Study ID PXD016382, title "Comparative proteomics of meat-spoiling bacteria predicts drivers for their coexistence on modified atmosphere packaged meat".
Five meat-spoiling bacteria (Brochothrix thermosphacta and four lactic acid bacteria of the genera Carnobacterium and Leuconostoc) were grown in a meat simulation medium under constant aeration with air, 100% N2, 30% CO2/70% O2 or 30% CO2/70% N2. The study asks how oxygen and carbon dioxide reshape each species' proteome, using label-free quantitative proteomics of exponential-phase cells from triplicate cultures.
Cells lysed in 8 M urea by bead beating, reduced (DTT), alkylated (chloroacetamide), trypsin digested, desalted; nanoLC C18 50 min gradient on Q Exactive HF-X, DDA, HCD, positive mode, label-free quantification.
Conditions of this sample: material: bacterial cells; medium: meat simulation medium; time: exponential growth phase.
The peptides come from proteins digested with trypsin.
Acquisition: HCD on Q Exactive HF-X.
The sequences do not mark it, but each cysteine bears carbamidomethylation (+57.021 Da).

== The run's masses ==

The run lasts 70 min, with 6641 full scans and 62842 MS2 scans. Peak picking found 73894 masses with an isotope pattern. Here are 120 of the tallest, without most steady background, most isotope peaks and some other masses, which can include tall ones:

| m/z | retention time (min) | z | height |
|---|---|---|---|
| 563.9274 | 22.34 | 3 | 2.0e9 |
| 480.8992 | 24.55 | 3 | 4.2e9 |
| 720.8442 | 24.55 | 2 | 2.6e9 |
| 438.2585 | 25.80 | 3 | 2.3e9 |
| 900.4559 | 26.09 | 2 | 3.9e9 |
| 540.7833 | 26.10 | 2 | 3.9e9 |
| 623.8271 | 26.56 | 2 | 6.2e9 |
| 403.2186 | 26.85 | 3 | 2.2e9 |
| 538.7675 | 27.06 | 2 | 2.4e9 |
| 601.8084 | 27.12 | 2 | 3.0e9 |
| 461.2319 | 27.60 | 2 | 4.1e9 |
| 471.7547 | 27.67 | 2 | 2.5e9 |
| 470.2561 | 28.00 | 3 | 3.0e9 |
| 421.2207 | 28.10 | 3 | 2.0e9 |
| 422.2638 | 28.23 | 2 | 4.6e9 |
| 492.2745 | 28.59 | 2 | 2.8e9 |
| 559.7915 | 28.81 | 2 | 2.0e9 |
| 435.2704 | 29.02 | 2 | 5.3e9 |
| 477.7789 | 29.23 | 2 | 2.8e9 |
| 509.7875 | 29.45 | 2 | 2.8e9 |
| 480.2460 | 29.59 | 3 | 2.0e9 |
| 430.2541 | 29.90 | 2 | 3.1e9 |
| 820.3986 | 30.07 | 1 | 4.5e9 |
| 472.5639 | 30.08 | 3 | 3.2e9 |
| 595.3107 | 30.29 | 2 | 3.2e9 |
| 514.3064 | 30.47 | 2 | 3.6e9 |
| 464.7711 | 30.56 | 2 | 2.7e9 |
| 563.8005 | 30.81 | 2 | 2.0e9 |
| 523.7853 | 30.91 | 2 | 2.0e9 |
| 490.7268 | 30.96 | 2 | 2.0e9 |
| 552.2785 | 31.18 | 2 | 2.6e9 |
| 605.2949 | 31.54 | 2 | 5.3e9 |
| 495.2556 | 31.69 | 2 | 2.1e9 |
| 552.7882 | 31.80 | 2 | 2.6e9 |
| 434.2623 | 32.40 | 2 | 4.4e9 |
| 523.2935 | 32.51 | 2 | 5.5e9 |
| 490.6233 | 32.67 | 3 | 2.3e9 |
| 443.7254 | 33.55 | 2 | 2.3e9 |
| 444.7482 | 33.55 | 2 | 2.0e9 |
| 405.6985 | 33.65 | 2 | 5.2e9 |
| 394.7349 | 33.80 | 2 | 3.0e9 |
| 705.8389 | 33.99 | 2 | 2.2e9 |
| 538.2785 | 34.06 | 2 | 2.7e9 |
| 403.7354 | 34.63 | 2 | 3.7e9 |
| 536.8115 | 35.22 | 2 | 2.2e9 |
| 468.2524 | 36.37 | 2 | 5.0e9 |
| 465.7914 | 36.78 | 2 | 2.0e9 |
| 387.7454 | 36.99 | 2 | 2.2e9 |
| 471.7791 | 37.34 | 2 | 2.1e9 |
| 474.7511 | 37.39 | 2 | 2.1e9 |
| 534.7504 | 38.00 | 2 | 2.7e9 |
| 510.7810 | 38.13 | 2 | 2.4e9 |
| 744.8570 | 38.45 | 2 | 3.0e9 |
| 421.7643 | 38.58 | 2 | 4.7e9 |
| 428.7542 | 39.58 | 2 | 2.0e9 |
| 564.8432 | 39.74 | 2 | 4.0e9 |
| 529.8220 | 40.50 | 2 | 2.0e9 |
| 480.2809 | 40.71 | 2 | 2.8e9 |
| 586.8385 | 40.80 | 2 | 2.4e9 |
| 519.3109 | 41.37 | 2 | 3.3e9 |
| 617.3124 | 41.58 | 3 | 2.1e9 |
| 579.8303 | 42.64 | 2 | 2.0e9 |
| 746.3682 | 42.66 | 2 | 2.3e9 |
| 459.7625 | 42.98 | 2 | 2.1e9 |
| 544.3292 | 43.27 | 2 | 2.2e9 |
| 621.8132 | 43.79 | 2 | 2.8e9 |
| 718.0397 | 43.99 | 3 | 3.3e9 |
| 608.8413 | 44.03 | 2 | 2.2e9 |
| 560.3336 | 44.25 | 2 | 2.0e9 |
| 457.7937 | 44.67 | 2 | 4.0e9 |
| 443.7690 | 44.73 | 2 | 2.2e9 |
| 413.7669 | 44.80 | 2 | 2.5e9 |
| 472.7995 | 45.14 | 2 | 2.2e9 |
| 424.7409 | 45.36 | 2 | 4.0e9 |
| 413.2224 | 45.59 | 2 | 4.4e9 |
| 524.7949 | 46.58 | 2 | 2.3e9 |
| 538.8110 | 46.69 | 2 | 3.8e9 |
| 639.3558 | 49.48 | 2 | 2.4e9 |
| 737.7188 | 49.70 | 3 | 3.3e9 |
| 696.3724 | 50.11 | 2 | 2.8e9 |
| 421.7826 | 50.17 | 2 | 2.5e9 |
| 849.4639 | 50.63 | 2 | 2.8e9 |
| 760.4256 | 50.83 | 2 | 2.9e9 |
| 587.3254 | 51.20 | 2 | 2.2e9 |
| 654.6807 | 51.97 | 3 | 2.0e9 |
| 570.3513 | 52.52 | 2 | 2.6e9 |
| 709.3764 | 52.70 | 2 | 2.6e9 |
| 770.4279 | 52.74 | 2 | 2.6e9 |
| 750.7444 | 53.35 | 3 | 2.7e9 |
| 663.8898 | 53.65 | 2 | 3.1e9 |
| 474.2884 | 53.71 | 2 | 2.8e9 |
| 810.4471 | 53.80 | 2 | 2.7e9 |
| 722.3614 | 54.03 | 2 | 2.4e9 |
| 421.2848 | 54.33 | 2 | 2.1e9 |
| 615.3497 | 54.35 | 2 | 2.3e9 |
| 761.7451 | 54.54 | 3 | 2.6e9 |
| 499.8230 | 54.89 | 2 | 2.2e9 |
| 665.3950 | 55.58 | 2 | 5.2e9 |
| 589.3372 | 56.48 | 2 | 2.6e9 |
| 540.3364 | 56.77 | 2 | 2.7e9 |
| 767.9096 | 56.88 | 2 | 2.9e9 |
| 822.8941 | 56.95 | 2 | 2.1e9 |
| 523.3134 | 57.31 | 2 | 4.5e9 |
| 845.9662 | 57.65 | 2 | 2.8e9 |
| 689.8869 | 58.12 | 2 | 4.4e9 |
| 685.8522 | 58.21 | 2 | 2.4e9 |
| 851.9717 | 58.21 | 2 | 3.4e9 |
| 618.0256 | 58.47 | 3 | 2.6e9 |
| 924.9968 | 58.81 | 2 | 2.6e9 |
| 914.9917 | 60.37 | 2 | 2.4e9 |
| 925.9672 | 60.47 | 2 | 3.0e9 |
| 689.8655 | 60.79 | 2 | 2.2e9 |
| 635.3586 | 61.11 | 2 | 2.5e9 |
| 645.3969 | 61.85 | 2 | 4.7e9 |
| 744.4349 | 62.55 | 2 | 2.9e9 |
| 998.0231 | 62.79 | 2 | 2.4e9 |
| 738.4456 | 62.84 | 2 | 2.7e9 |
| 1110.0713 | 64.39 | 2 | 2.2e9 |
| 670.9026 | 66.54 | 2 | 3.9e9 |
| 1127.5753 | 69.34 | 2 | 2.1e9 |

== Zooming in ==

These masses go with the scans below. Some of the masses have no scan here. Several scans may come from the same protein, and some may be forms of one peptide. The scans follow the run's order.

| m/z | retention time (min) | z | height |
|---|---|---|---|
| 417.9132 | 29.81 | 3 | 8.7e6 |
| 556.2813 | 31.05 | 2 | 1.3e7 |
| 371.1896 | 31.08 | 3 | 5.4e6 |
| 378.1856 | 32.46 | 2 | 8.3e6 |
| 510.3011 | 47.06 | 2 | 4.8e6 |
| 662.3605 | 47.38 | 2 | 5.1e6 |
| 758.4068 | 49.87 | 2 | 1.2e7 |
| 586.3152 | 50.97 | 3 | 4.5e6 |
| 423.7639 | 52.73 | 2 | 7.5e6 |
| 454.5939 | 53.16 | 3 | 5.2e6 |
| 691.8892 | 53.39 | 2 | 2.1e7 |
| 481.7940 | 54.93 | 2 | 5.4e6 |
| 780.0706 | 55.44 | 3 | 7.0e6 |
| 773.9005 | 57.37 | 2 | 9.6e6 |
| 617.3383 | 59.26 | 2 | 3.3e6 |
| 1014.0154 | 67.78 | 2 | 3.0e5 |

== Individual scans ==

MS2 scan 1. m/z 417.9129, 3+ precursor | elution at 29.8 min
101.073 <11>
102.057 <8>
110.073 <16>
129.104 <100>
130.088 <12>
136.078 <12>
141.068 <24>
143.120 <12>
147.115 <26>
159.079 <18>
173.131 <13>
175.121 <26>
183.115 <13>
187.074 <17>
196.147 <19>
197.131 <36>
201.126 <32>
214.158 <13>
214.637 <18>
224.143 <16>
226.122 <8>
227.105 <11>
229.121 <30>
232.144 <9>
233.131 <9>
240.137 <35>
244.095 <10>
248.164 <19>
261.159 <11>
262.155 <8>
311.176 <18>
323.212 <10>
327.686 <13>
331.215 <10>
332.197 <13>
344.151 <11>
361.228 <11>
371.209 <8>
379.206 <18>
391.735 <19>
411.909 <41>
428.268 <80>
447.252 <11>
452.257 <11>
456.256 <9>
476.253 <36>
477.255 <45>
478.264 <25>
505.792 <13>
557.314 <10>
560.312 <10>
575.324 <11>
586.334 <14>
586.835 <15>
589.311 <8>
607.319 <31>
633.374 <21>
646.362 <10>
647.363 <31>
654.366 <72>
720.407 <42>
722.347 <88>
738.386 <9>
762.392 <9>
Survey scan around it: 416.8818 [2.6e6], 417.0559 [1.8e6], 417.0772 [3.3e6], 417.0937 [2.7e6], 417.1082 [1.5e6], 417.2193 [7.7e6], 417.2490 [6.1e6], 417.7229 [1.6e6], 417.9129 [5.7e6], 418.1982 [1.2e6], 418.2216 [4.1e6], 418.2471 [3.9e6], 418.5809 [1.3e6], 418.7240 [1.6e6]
Top hit: QLVEKPEPVGR (almost certain, 99%)
Protein: YicC/YloC family endoribonuclease (RAK27_17130, A0AAW9K3I7)
Peaks accounted for: 428.268 -> y4; 654.366 -> y6; 411.909 -> p-18(3+); 175.121 -> y1; 391.735 -> y7(2+); 214.637 -> y4(2+); 224.143 -> b2-18; 327.686 -> y6(2+); 214.158 -> a2; 505.792 -> y9(2+); 452.257 -> b4-18; 447.252 -> y8-18(2+); 101.073 -> a1; 323.212 -> b3-18; 331.215 -> y3; 557.314 -> y5; 456.256 -> y8(2+); 232.144 -> y2; 102.057 -> immonium E

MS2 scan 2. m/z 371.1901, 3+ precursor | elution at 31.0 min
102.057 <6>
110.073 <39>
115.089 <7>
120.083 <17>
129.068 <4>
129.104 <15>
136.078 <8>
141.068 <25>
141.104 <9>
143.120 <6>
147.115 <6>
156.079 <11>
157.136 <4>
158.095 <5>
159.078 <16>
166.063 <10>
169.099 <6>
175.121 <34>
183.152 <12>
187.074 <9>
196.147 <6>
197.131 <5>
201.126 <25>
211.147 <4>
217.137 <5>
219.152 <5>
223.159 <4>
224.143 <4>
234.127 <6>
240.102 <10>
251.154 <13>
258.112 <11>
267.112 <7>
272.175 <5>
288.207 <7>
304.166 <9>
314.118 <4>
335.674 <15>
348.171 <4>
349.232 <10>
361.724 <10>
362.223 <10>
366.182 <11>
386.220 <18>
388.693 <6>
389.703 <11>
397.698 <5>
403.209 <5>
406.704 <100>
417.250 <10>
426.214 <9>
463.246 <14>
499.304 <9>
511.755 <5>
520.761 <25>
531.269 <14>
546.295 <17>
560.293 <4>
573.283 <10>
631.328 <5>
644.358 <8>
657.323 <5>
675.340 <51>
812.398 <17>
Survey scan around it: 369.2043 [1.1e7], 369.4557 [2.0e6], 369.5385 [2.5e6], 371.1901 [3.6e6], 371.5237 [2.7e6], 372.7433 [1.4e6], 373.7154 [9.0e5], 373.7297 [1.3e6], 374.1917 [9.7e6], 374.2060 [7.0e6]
Top hit: ADIHEELER (almost certain, 99%)
Protein: YicC/YloC family endoribonuclease (RAK27_17130, A0AAW9K3I7)
Peaks accounted for: 406.704 -> y6(2+); 675.340 -> y5; 110.073 -> immonium H; 175.121 -> y1; 520.761 -> y8(2+); 812.398 -> y6; 546.295 -> y4; 159.078 -> a2; 463.246 -> y7(2+); 251.154 -> internal IH; 366.182 -> internal DIH; 417.250 -> y3; 187.074 -> b2; 304.166 -> y2; 267.112 -> internal HE; 102.057 -> immonium E; 158.095 -> y1-17; 511.755 -> y8-18(2+); 397.698 -> y6-18(2+); 657.323 -> y5-18; 223.159 -> internal IH-28

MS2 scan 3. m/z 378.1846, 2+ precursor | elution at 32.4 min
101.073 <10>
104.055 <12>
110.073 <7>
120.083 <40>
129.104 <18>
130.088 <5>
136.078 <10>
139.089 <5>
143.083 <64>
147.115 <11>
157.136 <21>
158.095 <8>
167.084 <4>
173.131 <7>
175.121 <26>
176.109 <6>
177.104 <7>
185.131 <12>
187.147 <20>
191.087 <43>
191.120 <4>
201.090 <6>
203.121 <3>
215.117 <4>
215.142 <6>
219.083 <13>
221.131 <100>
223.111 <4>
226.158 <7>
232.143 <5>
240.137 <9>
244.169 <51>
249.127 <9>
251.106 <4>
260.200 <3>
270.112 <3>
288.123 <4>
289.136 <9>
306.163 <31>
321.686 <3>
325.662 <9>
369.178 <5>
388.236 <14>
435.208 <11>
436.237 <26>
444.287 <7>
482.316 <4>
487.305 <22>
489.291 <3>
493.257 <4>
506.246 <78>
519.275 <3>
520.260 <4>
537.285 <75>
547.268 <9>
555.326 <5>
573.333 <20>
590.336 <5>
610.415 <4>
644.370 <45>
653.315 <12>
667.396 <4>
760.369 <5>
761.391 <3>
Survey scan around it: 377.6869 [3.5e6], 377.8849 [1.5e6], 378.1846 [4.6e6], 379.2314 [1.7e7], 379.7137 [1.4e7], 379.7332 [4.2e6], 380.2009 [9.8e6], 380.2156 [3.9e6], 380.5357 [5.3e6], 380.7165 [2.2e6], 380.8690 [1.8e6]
Top hit: SMTGFGR (highly likely, 90%)
Protein: YicC/YloC family endoribonuclease (RAK27_17130, A0AAW9K3I7)
Peaks accounted for: 537.285 -> y5; 191.087 -> a2; 120.083 -> immonium F; 175.121 -> y1; 436.237 -> y4; 219.083 -> b2; 104.055 -> immonium M; 325.662 -> y6-18(2+); 158.095 -> y1-17; 369.178 -> p-18(2+); 232.143 -> y2; 520.260 -> y5-17; 215.117 -> y2-17; 519.275 -> y5-18

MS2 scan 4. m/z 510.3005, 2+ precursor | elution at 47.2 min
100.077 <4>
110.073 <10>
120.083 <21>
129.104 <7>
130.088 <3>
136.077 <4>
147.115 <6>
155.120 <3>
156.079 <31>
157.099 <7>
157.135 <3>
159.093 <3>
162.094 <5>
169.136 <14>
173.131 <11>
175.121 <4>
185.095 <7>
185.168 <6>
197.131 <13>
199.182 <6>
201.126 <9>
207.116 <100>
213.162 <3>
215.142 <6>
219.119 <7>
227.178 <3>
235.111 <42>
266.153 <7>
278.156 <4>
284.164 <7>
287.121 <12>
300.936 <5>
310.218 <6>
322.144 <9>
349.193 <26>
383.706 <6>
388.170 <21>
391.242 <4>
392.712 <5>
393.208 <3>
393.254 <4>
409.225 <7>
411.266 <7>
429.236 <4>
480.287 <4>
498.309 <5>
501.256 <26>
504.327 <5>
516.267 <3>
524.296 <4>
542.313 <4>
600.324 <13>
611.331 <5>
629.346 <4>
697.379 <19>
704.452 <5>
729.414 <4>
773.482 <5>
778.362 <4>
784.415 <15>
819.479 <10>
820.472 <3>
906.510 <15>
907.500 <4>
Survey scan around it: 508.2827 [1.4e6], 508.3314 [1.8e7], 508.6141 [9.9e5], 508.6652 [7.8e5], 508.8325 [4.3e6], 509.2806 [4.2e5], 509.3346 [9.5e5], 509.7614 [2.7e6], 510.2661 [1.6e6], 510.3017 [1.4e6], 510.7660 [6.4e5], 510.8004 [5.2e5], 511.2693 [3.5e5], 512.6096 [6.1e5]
Top hit: LSDTVILMK (highly likely, 90%)
Protein: YicC/YloC family endoribonuclease (RAK27_17130, A0AAW9K3I7)
Peaks accounted for: 906.510 -> y8; 173.131 -> a2; 819.479 -> y7; 201.126 -> b2; 129.104 -> y1-18; 147.115 -> y1; 704.452 -> y6; 504.327 -> y4; 391.242 -> y3; 629.346 -> b6; 278.156 -> y2; 516.267 -> b5; 130.088 -> y1-17

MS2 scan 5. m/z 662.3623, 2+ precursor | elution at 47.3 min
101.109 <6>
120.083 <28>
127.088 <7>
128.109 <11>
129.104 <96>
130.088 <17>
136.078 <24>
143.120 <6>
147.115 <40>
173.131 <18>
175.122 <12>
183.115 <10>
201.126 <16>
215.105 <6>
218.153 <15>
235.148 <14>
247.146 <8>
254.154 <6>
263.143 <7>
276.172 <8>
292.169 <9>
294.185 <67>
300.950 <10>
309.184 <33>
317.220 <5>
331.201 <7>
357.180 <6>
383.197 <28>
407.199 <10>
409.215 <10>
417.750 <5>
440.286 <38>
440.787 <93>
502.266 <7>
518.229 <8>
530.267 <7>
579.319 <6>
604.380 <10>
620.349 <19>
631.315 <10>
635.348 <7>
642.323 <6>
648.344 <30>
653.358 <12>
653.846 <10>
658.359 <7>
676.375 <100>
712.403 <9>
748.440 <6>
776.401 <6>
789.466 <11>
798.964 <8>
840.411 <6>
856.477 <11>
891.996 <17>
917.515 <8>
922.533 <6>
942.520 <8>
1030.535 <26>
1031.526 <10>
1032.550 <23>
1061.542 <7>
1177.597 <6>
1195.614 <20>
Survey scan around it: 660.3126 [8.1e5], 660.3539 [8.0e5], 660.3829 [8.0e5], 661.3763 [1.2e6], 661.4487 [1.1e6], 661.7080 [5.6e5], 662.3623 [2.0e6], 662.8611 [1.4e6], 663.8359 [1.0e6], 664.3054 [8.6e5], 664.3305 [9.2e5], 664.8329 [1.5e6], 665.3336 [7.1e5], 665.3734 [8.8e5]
Top hit: KYDQIPGLDFK (almost certain, 99%)
Protein: YicC/YloC family endoribonuclease (RAK27_17130, A0AAW9K3I7)
Peaks accounted for: 676.375 -> y6; 129.104 -> y1-18; 294.185 -> y2; 147.115 -> y1; 648.344 -> b5; 383.197 -> internal PGLD; 120.083 -> immonium F; 1030.535 -> b9; 136.078 -> immonium Y; 1032.550 -> y9; 1195.614 -> y10; 620.349 -> a5; 130.088 -> y1-17; 653.358 -> p-18(2+); 789.466 -> y7; 631.315 -> b5-17; 409.215 -> y3; 407.199 -> b3; 653.846 -> p-17(2+); 292.169 -> b2; 917.515 -> y8; 518.229 -> b4-17; 530.267 -> internal PGLDF; 658.359 -> y6-18; 357.180 -> internal DQI; 579.319 -> y5; 101.109 -> a1; 1177.597 -> b10

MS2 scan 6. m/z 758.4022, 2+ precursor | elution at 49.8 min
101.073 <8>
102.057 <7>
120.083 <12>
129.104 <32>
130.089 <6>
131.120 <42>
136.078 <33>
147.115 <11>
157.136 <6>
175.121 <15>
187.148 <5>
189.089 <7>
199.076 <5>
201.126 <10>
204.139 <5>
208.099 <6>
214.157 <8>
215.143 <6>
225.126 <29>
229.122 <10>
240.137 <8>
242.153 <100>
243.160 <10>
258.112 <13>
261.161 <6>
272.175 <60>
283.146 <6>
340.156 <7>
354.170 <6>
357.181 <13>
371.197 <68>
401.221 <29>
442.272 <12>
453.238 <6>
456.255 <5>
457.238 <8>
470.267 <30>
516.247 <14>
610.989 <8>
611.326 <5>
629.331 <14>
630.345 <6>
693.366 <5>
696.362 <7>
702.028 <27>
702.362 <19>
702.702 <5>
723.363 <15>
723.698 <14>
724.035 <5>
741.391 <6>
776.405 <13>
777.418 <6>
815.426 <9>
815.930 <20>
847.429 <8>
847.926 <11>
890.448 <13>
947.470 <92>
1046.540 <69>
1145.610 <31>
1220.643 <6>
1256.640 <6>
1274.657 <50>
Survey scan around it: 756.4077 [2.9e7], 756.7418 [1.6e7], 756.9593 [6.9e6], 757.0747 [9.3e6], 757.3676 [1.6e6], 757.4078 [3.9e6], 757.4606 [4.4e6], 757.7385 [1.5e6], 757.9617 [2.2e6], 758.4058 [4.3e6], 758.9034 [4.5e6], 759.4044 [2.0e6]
Top hit: LQEVVGNFIDEPR (almost certain, 99%)
Protein: YicC/YloC family endoribonuclease (RAK27_17130, A0AAW9K3I7)
Peaks accounted for: 242.153 -> b2; 947.470 -> y8; 1046.540 -> y9; 371.197 -> b3; 272.175 -> y2; 1274.657 -> y11; 1145.610 -> y10; 470.267 -> b4; 401.221 -> y3; 225.126 -> b2-17; 175.121 -> y1; 629.331 -> y5; 516.247 -> y4; 776.405 -> y6; 258.112 -> internal QE; 890.448 -> y7; 357.181 -> internal QEV; 442.272 -> a4; 120.083 -> immonium F; 201.126 -> internal EV-28; 229.122 -> internal EV; 214.157 -> a2; 101.073 -> immonium Q; 102.057 -> immonium E; 354.170 -> b3-17; 1256.640 -> y11-18; 261.161 -> internal FI; 453.238 -> b4-17; 456.255 -> internal QEVV; 611.326 -> y5-18

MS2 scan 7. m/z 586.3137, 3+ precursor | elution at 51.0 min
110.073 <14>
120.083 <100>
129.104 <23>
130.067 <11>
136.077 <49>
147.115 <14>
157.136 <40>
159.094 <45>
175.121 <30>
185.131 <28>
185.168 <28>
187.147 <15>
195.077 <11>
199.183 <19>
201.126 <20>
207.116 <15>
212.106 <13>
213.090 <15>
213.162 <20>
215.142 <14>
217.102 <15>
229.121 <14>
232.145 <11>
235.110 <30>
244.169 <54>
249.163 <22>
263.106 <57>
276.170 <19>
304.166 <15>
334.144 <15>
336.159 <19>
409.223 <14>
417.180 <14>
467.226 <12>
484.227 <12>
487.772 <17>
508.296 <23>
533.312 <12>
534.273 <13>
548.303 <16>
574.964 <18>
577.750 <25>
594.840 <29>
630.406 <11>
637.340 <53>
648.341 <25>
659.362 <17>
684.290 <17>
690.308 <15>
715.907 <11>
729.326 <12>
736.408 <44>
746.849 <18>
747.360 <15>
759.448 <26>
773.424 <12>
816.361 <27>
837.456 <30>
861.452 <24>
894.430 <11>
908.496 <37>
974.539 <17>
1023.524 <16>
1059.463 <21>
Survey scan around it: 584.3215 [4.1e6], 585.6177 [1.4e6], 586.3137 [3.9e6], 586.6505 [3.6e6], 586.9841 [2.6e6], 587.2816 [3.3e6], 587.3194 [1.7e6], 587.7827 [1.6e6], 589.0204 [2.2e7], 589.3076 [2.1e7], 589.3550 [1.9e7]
Top hit: NPDLETILNVDKETR (almost certain, 99%)
Protein: 1-deoxy-D-xylulose 5-phosphate reductoisomerase (dxr, A0AAW9K0T2)
Peaks accounted for: 175.121 -> y1; 594.840 -> y10(2+); 648.341 -> y5; 861.452 -> y7; 276.170 -> y2; 974.539 -> y8; 659.362 -> y11(2+); 487.772 -> y8(2+); 548.303 -> y14(3+); 212.106 -> b2; 773.424 -> y13(2+); 533.312 -> y4; 715.907 -> y12(2+); 195.077 -> b2-17

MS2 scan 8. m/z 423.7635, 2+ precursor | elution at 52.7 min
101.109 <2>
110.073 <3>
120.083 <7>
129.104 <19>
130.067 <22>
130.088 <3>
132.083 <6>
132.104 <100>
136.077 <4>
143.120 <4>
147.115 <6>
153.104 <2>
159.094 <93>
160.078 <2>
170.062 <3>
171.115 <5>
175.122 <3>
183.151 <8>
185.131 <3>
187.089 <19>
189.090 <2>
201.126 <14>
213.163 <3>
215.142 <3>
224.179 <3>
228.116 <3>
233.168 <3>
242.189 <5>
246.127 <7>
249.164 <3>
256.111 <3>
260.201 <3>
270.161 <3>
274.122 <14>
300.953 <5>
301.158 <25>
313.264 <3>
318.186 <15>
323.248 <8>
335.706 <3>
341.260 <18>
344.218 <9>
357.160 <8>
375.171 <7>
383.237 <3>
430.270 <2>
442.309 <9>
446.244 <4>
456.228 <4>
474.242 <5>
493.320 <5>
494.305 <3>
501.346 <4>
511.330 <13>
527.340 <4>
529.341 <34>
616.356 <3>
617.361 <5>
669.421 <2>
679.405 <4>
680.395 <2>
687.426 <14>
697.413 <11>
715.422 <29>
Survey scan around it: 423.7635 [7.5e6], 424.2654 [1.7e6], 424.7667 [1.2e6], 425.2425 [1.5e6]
Top hit: KLVTSWL (almost certain, 98%)
Protein: 1-deoxy-D-xylulose 5-phosphate reductoisomerase (dxr, A0AAW9K0T2)
Peaks accounted for: 132.104 -> y1; 159.094 -> immonium W; 529.341 -> b5; 715.422 -> b6; 341.260 -> b3; 318.186 -> y2; 687.426 -> a6; 201.126 -> internal VT; 274.122 -> internal SW; 511.330 -> b5-18; 697.413 -> b6-18; 442.309 -> b4; 357.160 -> internal TSW-18; 323.248 -> b3-18; 246.127 -> internal SW-28; 375.171 -> internal TSW; 474.242 -> internal VTSW; 242.189 -> b2; 501.346 -> a5; 256.111 -> internal SW-18; 224.179 -> b2-18; 313.264 -> a3; 213.163 -> internal LV; 101.109 -> a1; 189.090 -> internal TS

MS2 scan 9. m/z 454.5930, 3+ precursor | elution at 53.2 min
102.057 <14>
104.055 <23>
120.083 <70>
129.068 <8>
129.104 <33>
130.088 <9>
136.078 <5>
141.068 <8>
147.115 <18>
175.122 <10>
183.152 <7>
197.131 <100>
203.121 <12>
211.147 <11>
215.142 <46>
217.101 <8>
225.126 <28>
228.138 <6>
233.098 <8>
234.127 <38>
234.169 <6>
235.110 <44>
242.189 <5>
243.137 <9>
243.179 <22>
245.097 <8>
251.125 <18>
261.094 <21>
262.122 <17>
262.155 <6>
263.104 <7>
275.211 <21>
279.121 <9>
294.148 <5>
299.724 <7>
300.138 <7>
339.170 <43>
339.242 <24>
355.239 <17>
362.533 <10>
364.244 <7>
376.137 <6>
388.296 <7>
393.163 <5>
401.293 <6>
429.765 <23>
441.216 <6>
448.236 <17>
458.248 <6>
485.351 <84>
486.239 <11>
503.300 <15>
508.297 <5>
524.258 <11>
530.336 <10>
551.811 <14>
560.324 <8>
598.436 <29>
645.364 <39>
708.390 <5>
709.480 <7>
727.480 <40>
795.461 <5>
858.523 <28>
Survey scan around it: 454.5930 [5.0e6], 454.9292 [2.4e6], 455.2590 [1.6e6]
Top hit: ELNFMELPLKK (almost certain, 99%)
Protein: YicC/YloC family endoribonuclease (RAK27_17130, A0AAW9K3I7)
Peaks accounted for: 485.351 -> y4; 120.083 -> immonium F; 215.142 -> a2; 339.170 -> b3-18; 727.480 -> y6; 234.127 -> internal NF-28; 129.104 -> y1-18; 598.436 -> y5; 225.126 -> b2-18; 858.523 -> y7; 339.242 -> internal PLK; 429.765 -> y7(2+); 104.055 -> immonium M; 243.179 -> y4(2+); 275.211 -> y2; 261.094 -> internal ME; 251.125 -> internal FM-28; 147.115 -> y1; 262.122 -> internal NF; 355.239 -> y6-18(2+); 503.300 -> y8(2+); 102.057 -> a1; 551.811 -> y9-17(2+); 211.147 -> internal LP; 486.239 -> b4-18; 243.137 -> b2; 130.088 -> y1-17; 279.121 -> internal FM; 560.324 -> y9(2+); 233.098 -> internal ME-28; 299.724 -> y5(2+); 183.152 -> internal LP-28; 364.244 -> y6(2+); 388.296 -> y3; 228.138 -> internal LN; 393.163 -> internal NFM; 242.189 -> internal LK

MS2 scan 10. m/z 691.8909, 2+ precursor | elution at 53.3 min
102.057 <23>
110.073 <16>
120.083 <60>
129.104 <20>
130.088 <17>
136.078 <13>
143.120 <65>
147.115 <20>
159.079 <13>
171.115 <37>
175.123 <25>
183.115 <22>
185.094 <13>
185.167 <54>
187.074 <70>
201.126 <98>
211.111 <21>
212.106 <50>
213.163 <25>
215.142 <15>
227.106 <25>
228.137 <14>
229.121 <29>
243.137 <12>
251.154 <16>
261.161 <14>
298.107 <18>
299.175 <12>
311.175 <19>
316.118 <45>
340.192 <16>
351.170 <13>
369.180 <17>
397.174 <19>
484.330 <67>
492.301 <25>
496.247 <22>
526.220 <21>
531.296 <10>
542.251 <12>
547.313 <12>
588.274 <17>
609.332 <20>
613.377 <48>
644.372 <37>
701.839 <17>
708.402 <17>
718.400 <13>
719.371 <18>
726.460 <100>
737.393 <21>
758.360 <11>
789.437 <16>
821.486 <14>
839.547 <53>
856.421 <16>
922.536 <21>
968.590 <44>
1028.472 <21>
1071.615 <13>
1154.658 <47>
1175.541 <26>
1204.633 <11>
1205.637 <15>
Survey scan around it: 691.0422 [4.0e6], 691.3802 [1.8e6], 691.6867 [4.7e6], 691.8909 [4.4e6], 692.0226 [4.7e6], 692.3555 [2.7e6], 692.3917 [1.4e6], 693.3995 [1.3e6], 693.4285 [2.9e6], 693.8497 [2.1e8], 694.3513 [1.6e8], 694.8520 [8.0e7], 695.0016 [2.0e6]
Top hit: EVGEEIIEPLVR (almost certain, 99%)
Protein: YicC/YloC family endoribonuclease (RAK27_17130, A0AAW9K3I7)
Peaks accounted for: 726.460 -> y6; 201.126 -> a2; 484.330 -> y4; 839.547 -> y7; 613.377 -> y5; 1154.658 -> y10; 316.118 -> internal GEE; 968.590 -> y8; 229.121 -> b2; 175.123 -> y1; 102.057 -> a1; 211.111 -> b2-18; 526.220 -> b5-18; 397.174 -> b4-18; 298.107 -> internal GEE-18; 340.192 -> internal IEP
Probably mixed in: AVTTNALNIFGDHGDVMAAR, charge 3, m/z 691.69; its peaks: 171.115 -> b2; 547.313 -> y5; 856.421 -> y8; 1028.472 -> y10; 1175.541 -> y11

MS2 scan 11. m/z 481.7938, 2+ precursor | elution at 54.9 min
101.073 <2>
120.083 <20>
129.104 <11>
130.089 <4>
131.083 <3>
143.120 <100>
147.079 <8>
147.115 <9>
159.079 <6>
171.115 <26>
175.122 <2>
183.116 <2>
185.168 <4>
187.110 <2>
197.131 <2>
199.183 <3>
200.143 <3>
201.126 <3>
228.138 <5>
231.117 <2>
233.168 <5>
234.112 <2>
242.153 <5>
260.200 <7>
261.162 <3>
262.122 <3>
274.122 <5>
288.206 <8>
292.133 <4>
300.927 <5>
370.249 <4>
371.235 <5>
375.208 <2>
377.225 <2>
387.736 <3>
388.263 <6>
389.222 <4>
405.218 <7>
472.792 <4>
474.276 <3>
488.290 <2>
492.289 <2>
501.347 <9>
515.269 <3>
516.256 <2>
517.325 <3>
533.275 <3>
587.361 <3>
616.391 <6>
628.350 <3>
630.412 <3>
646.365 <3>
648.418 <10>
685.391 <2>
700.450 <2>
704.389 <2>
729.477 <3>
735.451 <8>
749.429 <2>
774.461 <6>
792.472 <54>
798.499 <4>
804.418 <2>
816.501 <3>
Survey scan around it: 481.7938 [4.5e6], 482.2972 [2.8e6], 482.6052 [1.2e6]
Top hit: unassigned

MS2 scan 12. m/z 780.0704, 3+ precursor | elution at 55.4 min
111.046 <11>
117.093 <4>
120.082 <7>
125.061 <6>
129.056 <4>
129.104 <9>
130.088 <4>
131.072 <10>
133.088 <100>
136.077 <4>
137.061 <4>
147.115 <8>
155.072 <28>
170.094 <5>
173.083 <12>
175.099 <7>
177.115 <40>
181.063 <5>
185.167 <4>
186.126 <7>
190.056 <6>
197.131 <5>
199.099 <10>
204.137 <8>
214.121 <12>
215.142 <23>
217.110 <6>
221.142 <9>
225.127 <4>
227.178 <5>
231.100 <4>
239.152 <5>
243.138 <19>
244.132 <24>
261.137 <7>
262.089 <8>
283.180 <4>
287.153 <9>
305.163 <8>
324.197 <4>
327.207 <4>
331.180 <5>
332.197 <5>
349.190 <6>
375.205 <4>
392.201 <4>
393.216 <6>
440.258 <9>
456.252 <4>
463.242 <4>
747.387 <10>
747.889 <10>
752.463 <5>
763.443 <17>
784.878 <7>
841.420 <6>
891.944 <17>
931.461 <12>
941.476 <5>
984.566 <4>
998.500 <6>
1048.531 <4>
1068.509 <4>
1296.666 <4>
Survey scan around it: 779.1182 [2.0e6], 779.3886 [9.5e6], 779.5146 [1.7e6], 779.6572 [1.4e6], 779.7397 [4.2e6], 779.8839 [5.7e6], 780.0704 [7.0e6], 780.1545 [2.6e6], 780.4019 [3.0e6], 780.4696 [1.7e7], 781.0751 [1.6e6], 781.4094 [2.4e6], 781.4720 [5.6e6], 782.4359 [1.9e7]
Top hit: ELVNVTLSDALNHPNWAMGQK via the M+1 peak (almost certain, 98%)
Protein: 1-deoxy-D-xylulose 5-phosphate reductoisomerase (dxr, A0AAW9K0T2)
Peaks accounted for: 215.142 -> a2; 243.138 -> b2; 891.944 -> y16(2+); 931.461 -> y8; 129.104 -> y1-18; 147.115 -> y1; 784.878 -> y14(2+); 998.500 -> y18(2+); 841.420 -> y15(2+); 332.197 -> y3; 941.476 -> y17(2+); 324.197 -> b3-18; 327.207 -> internal LVN; 463.242 -> y4; 456.252 -> b4; 130.088 -> y1-17; 225.127 -> b2-18; 1068.509 -> y9

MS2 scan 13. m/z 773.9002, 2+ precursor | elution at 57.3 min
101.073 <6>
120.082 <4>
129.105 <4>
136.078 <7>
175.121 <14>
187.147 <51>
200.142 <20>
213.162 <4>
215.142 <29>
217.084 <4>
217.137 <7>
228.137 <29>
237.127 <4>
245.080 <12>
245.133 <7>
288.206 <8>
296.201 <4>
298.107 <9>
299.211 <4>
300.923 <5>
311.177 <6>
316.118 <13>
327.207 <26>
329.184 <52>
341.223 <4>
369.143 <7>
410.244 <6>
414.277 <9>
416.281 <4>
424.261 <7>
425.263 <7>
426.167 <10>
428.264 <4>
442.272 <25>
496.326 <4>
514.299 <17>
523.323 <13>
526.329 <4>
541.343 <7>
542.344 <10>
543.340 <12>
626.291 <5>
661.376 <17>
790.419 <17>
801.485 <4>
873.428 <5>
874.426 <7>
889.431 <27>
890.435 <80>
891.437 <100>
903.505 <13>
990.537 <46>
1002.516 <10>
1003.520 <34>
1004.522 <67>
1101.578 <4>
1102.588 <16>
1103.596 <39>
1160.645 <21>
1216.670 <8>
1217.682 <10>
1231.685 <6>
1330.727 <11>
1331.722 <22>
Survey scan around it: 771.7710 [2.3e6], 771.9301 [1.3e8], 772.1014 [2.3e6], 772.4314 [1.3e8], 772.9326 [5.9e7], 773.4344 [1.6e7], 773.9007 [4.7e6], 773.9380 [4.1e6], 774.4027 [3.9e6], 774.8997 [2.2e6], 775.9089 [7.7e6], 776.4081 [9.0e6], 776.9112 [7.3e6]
Top hit: EDAAGLSLEFPEIR (almost certain, 99%)
Protein: 1-deoxy-D-xylulose 5-phosphate reductoisomerase (dxr, A0AAW9K0T2)
Peaks accounted for: 329.184 -> internal AGLS; 990.537 -> y8; 1160.645 -> y10; 661.376 -> y5; 790.419 -> y6; 175.121 -> y1; 316.118 -> b3; 903.505 -> y7; 245.080 -> b2; 426.167 -> b5-18; 298.107 -> b3-18; 288.206 -> y2; 369.143 -> b4-18; 1231.685 -> y11; 626.291 -> b7-18; 120.082 -> immonium F; 217.084 -> a2

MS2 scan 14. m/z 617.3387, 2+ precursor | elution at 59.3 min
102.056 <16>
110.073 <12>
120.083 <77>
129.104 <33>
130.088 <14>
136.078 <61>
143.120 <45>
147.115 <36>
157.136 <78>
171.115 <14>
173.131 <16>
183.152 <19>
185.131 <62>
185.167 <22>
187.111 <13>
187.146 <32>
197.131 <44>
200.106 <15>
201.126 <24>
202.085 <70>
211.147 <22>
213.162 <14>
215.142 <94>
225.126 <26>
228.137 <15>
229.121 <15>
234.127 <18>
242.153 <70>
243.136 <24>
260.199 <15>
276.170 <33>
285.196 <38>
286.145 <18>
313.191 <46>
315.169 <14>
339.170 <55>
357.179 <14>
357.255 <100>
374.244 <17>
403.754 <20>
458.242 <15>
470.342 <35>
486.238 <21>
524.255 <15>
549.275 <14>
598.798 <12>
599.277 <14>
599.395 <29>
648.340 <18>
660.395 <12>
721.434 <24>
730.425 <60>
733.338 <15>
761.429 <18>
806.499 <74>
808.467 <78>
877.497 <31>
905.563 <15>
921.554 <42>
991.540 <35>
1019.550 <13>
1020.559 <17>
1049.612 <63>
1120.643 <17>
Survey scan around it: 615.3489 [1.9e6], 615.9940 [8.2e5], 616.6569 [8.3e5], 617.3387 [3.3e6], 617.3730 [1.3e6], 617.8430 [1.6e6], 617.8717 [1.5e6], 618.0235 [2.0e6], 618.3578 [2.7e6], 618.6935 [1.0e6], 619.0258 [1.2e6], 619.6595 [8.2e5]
Compared with scan 9, the neutral mass is about 128.09 Da lighter. The peaks in common include scan 9's b2 and y1. Shifted by that mass: that scan's y3 to 260.199 (y2 here), y4 to 357.255 (y3 here), y5 to 470.342 (y4 here), y7 to 730.425 (y6 here).
Top hit: ELNFMELPLK (almost certain, 99%)
Protein: YicC/YloC family endoribonuclease (RAK27_17130, A0AAW9K3I7)
Peaks accounted for: 357.255 -> y3; 215.142 -> a2; 120.083 -> immonium F; 730.425 -> y6; 339.170 -> b3-18; 147.115 -> y1; 991.540 -> y8; 470.342 -> y4; 129.104 -> y1-18; 877.497 -> y7; 225.126 -> b2-18; 243.136 -> b2; 486.238 -> b4-18; 102.056 -> a1; 260.199 -> y2; 130.088 -> y1-17; 357.179 -> b3
Probably mixed in: LAGALSSFLNIK, charge 2, m/z 617.37; its peaks: 185.131 -> b2; 242.153 -> b3; 313.191 -> b4; 374.244 -> y3; 721.434 -> y6; 808.467 -> y7; 921.554 -> y8; 1049.612 -> y10; 1120.643 -> y11

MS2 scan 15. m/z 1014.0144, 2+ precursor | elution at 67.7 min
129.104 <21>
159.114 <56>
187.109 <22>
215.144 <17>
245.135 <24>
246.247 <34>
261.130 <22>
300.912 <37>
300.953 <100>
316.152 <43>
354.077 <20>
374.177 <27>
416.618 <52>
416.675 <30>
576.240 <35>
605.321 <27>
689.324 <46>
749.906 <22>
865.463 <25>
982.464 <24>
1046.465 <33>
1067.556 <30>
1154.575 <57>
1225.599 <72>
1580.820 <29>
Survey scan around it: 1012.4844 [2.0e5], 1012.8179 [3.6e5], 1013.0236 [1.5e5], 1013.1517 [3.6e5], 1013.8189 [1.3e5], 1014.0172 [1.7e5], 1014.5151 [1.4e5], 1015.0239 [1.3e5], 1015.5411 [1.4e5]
Top hit: SDLMELIASSDFLTVEEK (highly likely, 90%)
Protein: YicC/YloC family endoribonuclease (RAK27_17130, A0AAW9K3I7)
Peaks accounted for: 1225.599 -> y11; 1154.575 -> y10; 689.324 -> b6; 316.152 -> b3; 576.240 -> b5; 1067.556 -> y9; 1580.820 -> y14; 605.321 -> y5; 374.177 -> internal LME; 865.463 -> y7; 129.104 -> y1-18

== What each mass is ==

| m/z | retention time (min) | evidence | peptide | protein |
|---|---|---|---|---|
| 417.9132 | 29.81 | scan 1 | QLVEKPEPVGR | YicC/YloC family endoribonuclease (A0AAW9K3I7) |
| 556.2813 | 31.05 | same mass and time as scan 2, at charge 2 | ADIHEELER | YicC/YloC family endoribonuclease (A0AAW9K3I7) |
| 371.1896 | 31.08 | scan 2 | ADIHEELER | YicC/YloC family endoribonuclease (A0AAW9K3I7) |
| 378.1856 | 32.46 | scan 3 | SMTGFGR | YicC/YloC family endoribonuclease (A0AAW9K3I7) |
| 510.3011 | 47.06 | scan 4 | LSDTVILMK | YicC/YloC family endoribonuclease (A0AAW9K3I7) |
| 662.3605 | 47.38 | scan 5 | KYDQIPGLDFK | YicC/YloC family endoribonuclease (A0AAW9K3I7) |
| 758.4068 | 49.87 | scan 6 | LQEVVGNFIDEPR | YicC/YloC family endoribonuclease (A0AAW9K3I7) |
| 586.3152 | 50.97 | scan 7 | NPDLETILNVDKETR | dxr |
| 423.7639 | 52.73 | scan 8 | KLVTSWL | dxr |
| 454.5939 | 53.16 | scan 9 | ELNFMELPLKK | YicC/YloC family endoribonuclease (A0AAW9K3I7) |
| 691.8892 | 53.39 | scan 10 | EVGEEIIEPLVR | YicC/YloC family endoribonuclease (A0AAW9K3I7) |
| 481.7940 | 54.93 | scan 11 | unassigned | - |
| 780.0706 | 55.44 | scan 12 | ELVNVTLSDALNHPNWAMGQK via the M+1 peak | dxr |
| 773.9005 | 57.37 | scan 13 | EDAAGLSLEFPEIR | dxr |
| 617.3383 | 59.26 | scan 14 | ELNFMELPLK | YicC/YloC family endoribonuclease (A0AAW9K3I7) |
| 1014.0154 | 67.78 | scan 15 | SDLMELIASSDFLTVEEK | YicC/YloC family endoribonuclease (A0AAW9K3I7) |

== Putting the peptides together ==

- Scans 1, 2, 3, 4, 5, 6, 9, 10, 14 and 15: 10 peptides of YicC/YloC family endoribonuclease (RAK27_17130, A0AAW9K3I7). These scans cover residues 3-9, 40-50, 97-137, 195-207, 219-227, 237-247 and 272-280 of its 294 residues.
- Scans 7, 8, 12 and 13: 4 peptides of 1-deoxy-D-xylulose 5-phosphate reductoisomerase (dxr, A0AAW9K0T2). These scans cover residues 60-73, 183-203 and 359-380 of its 380 residues.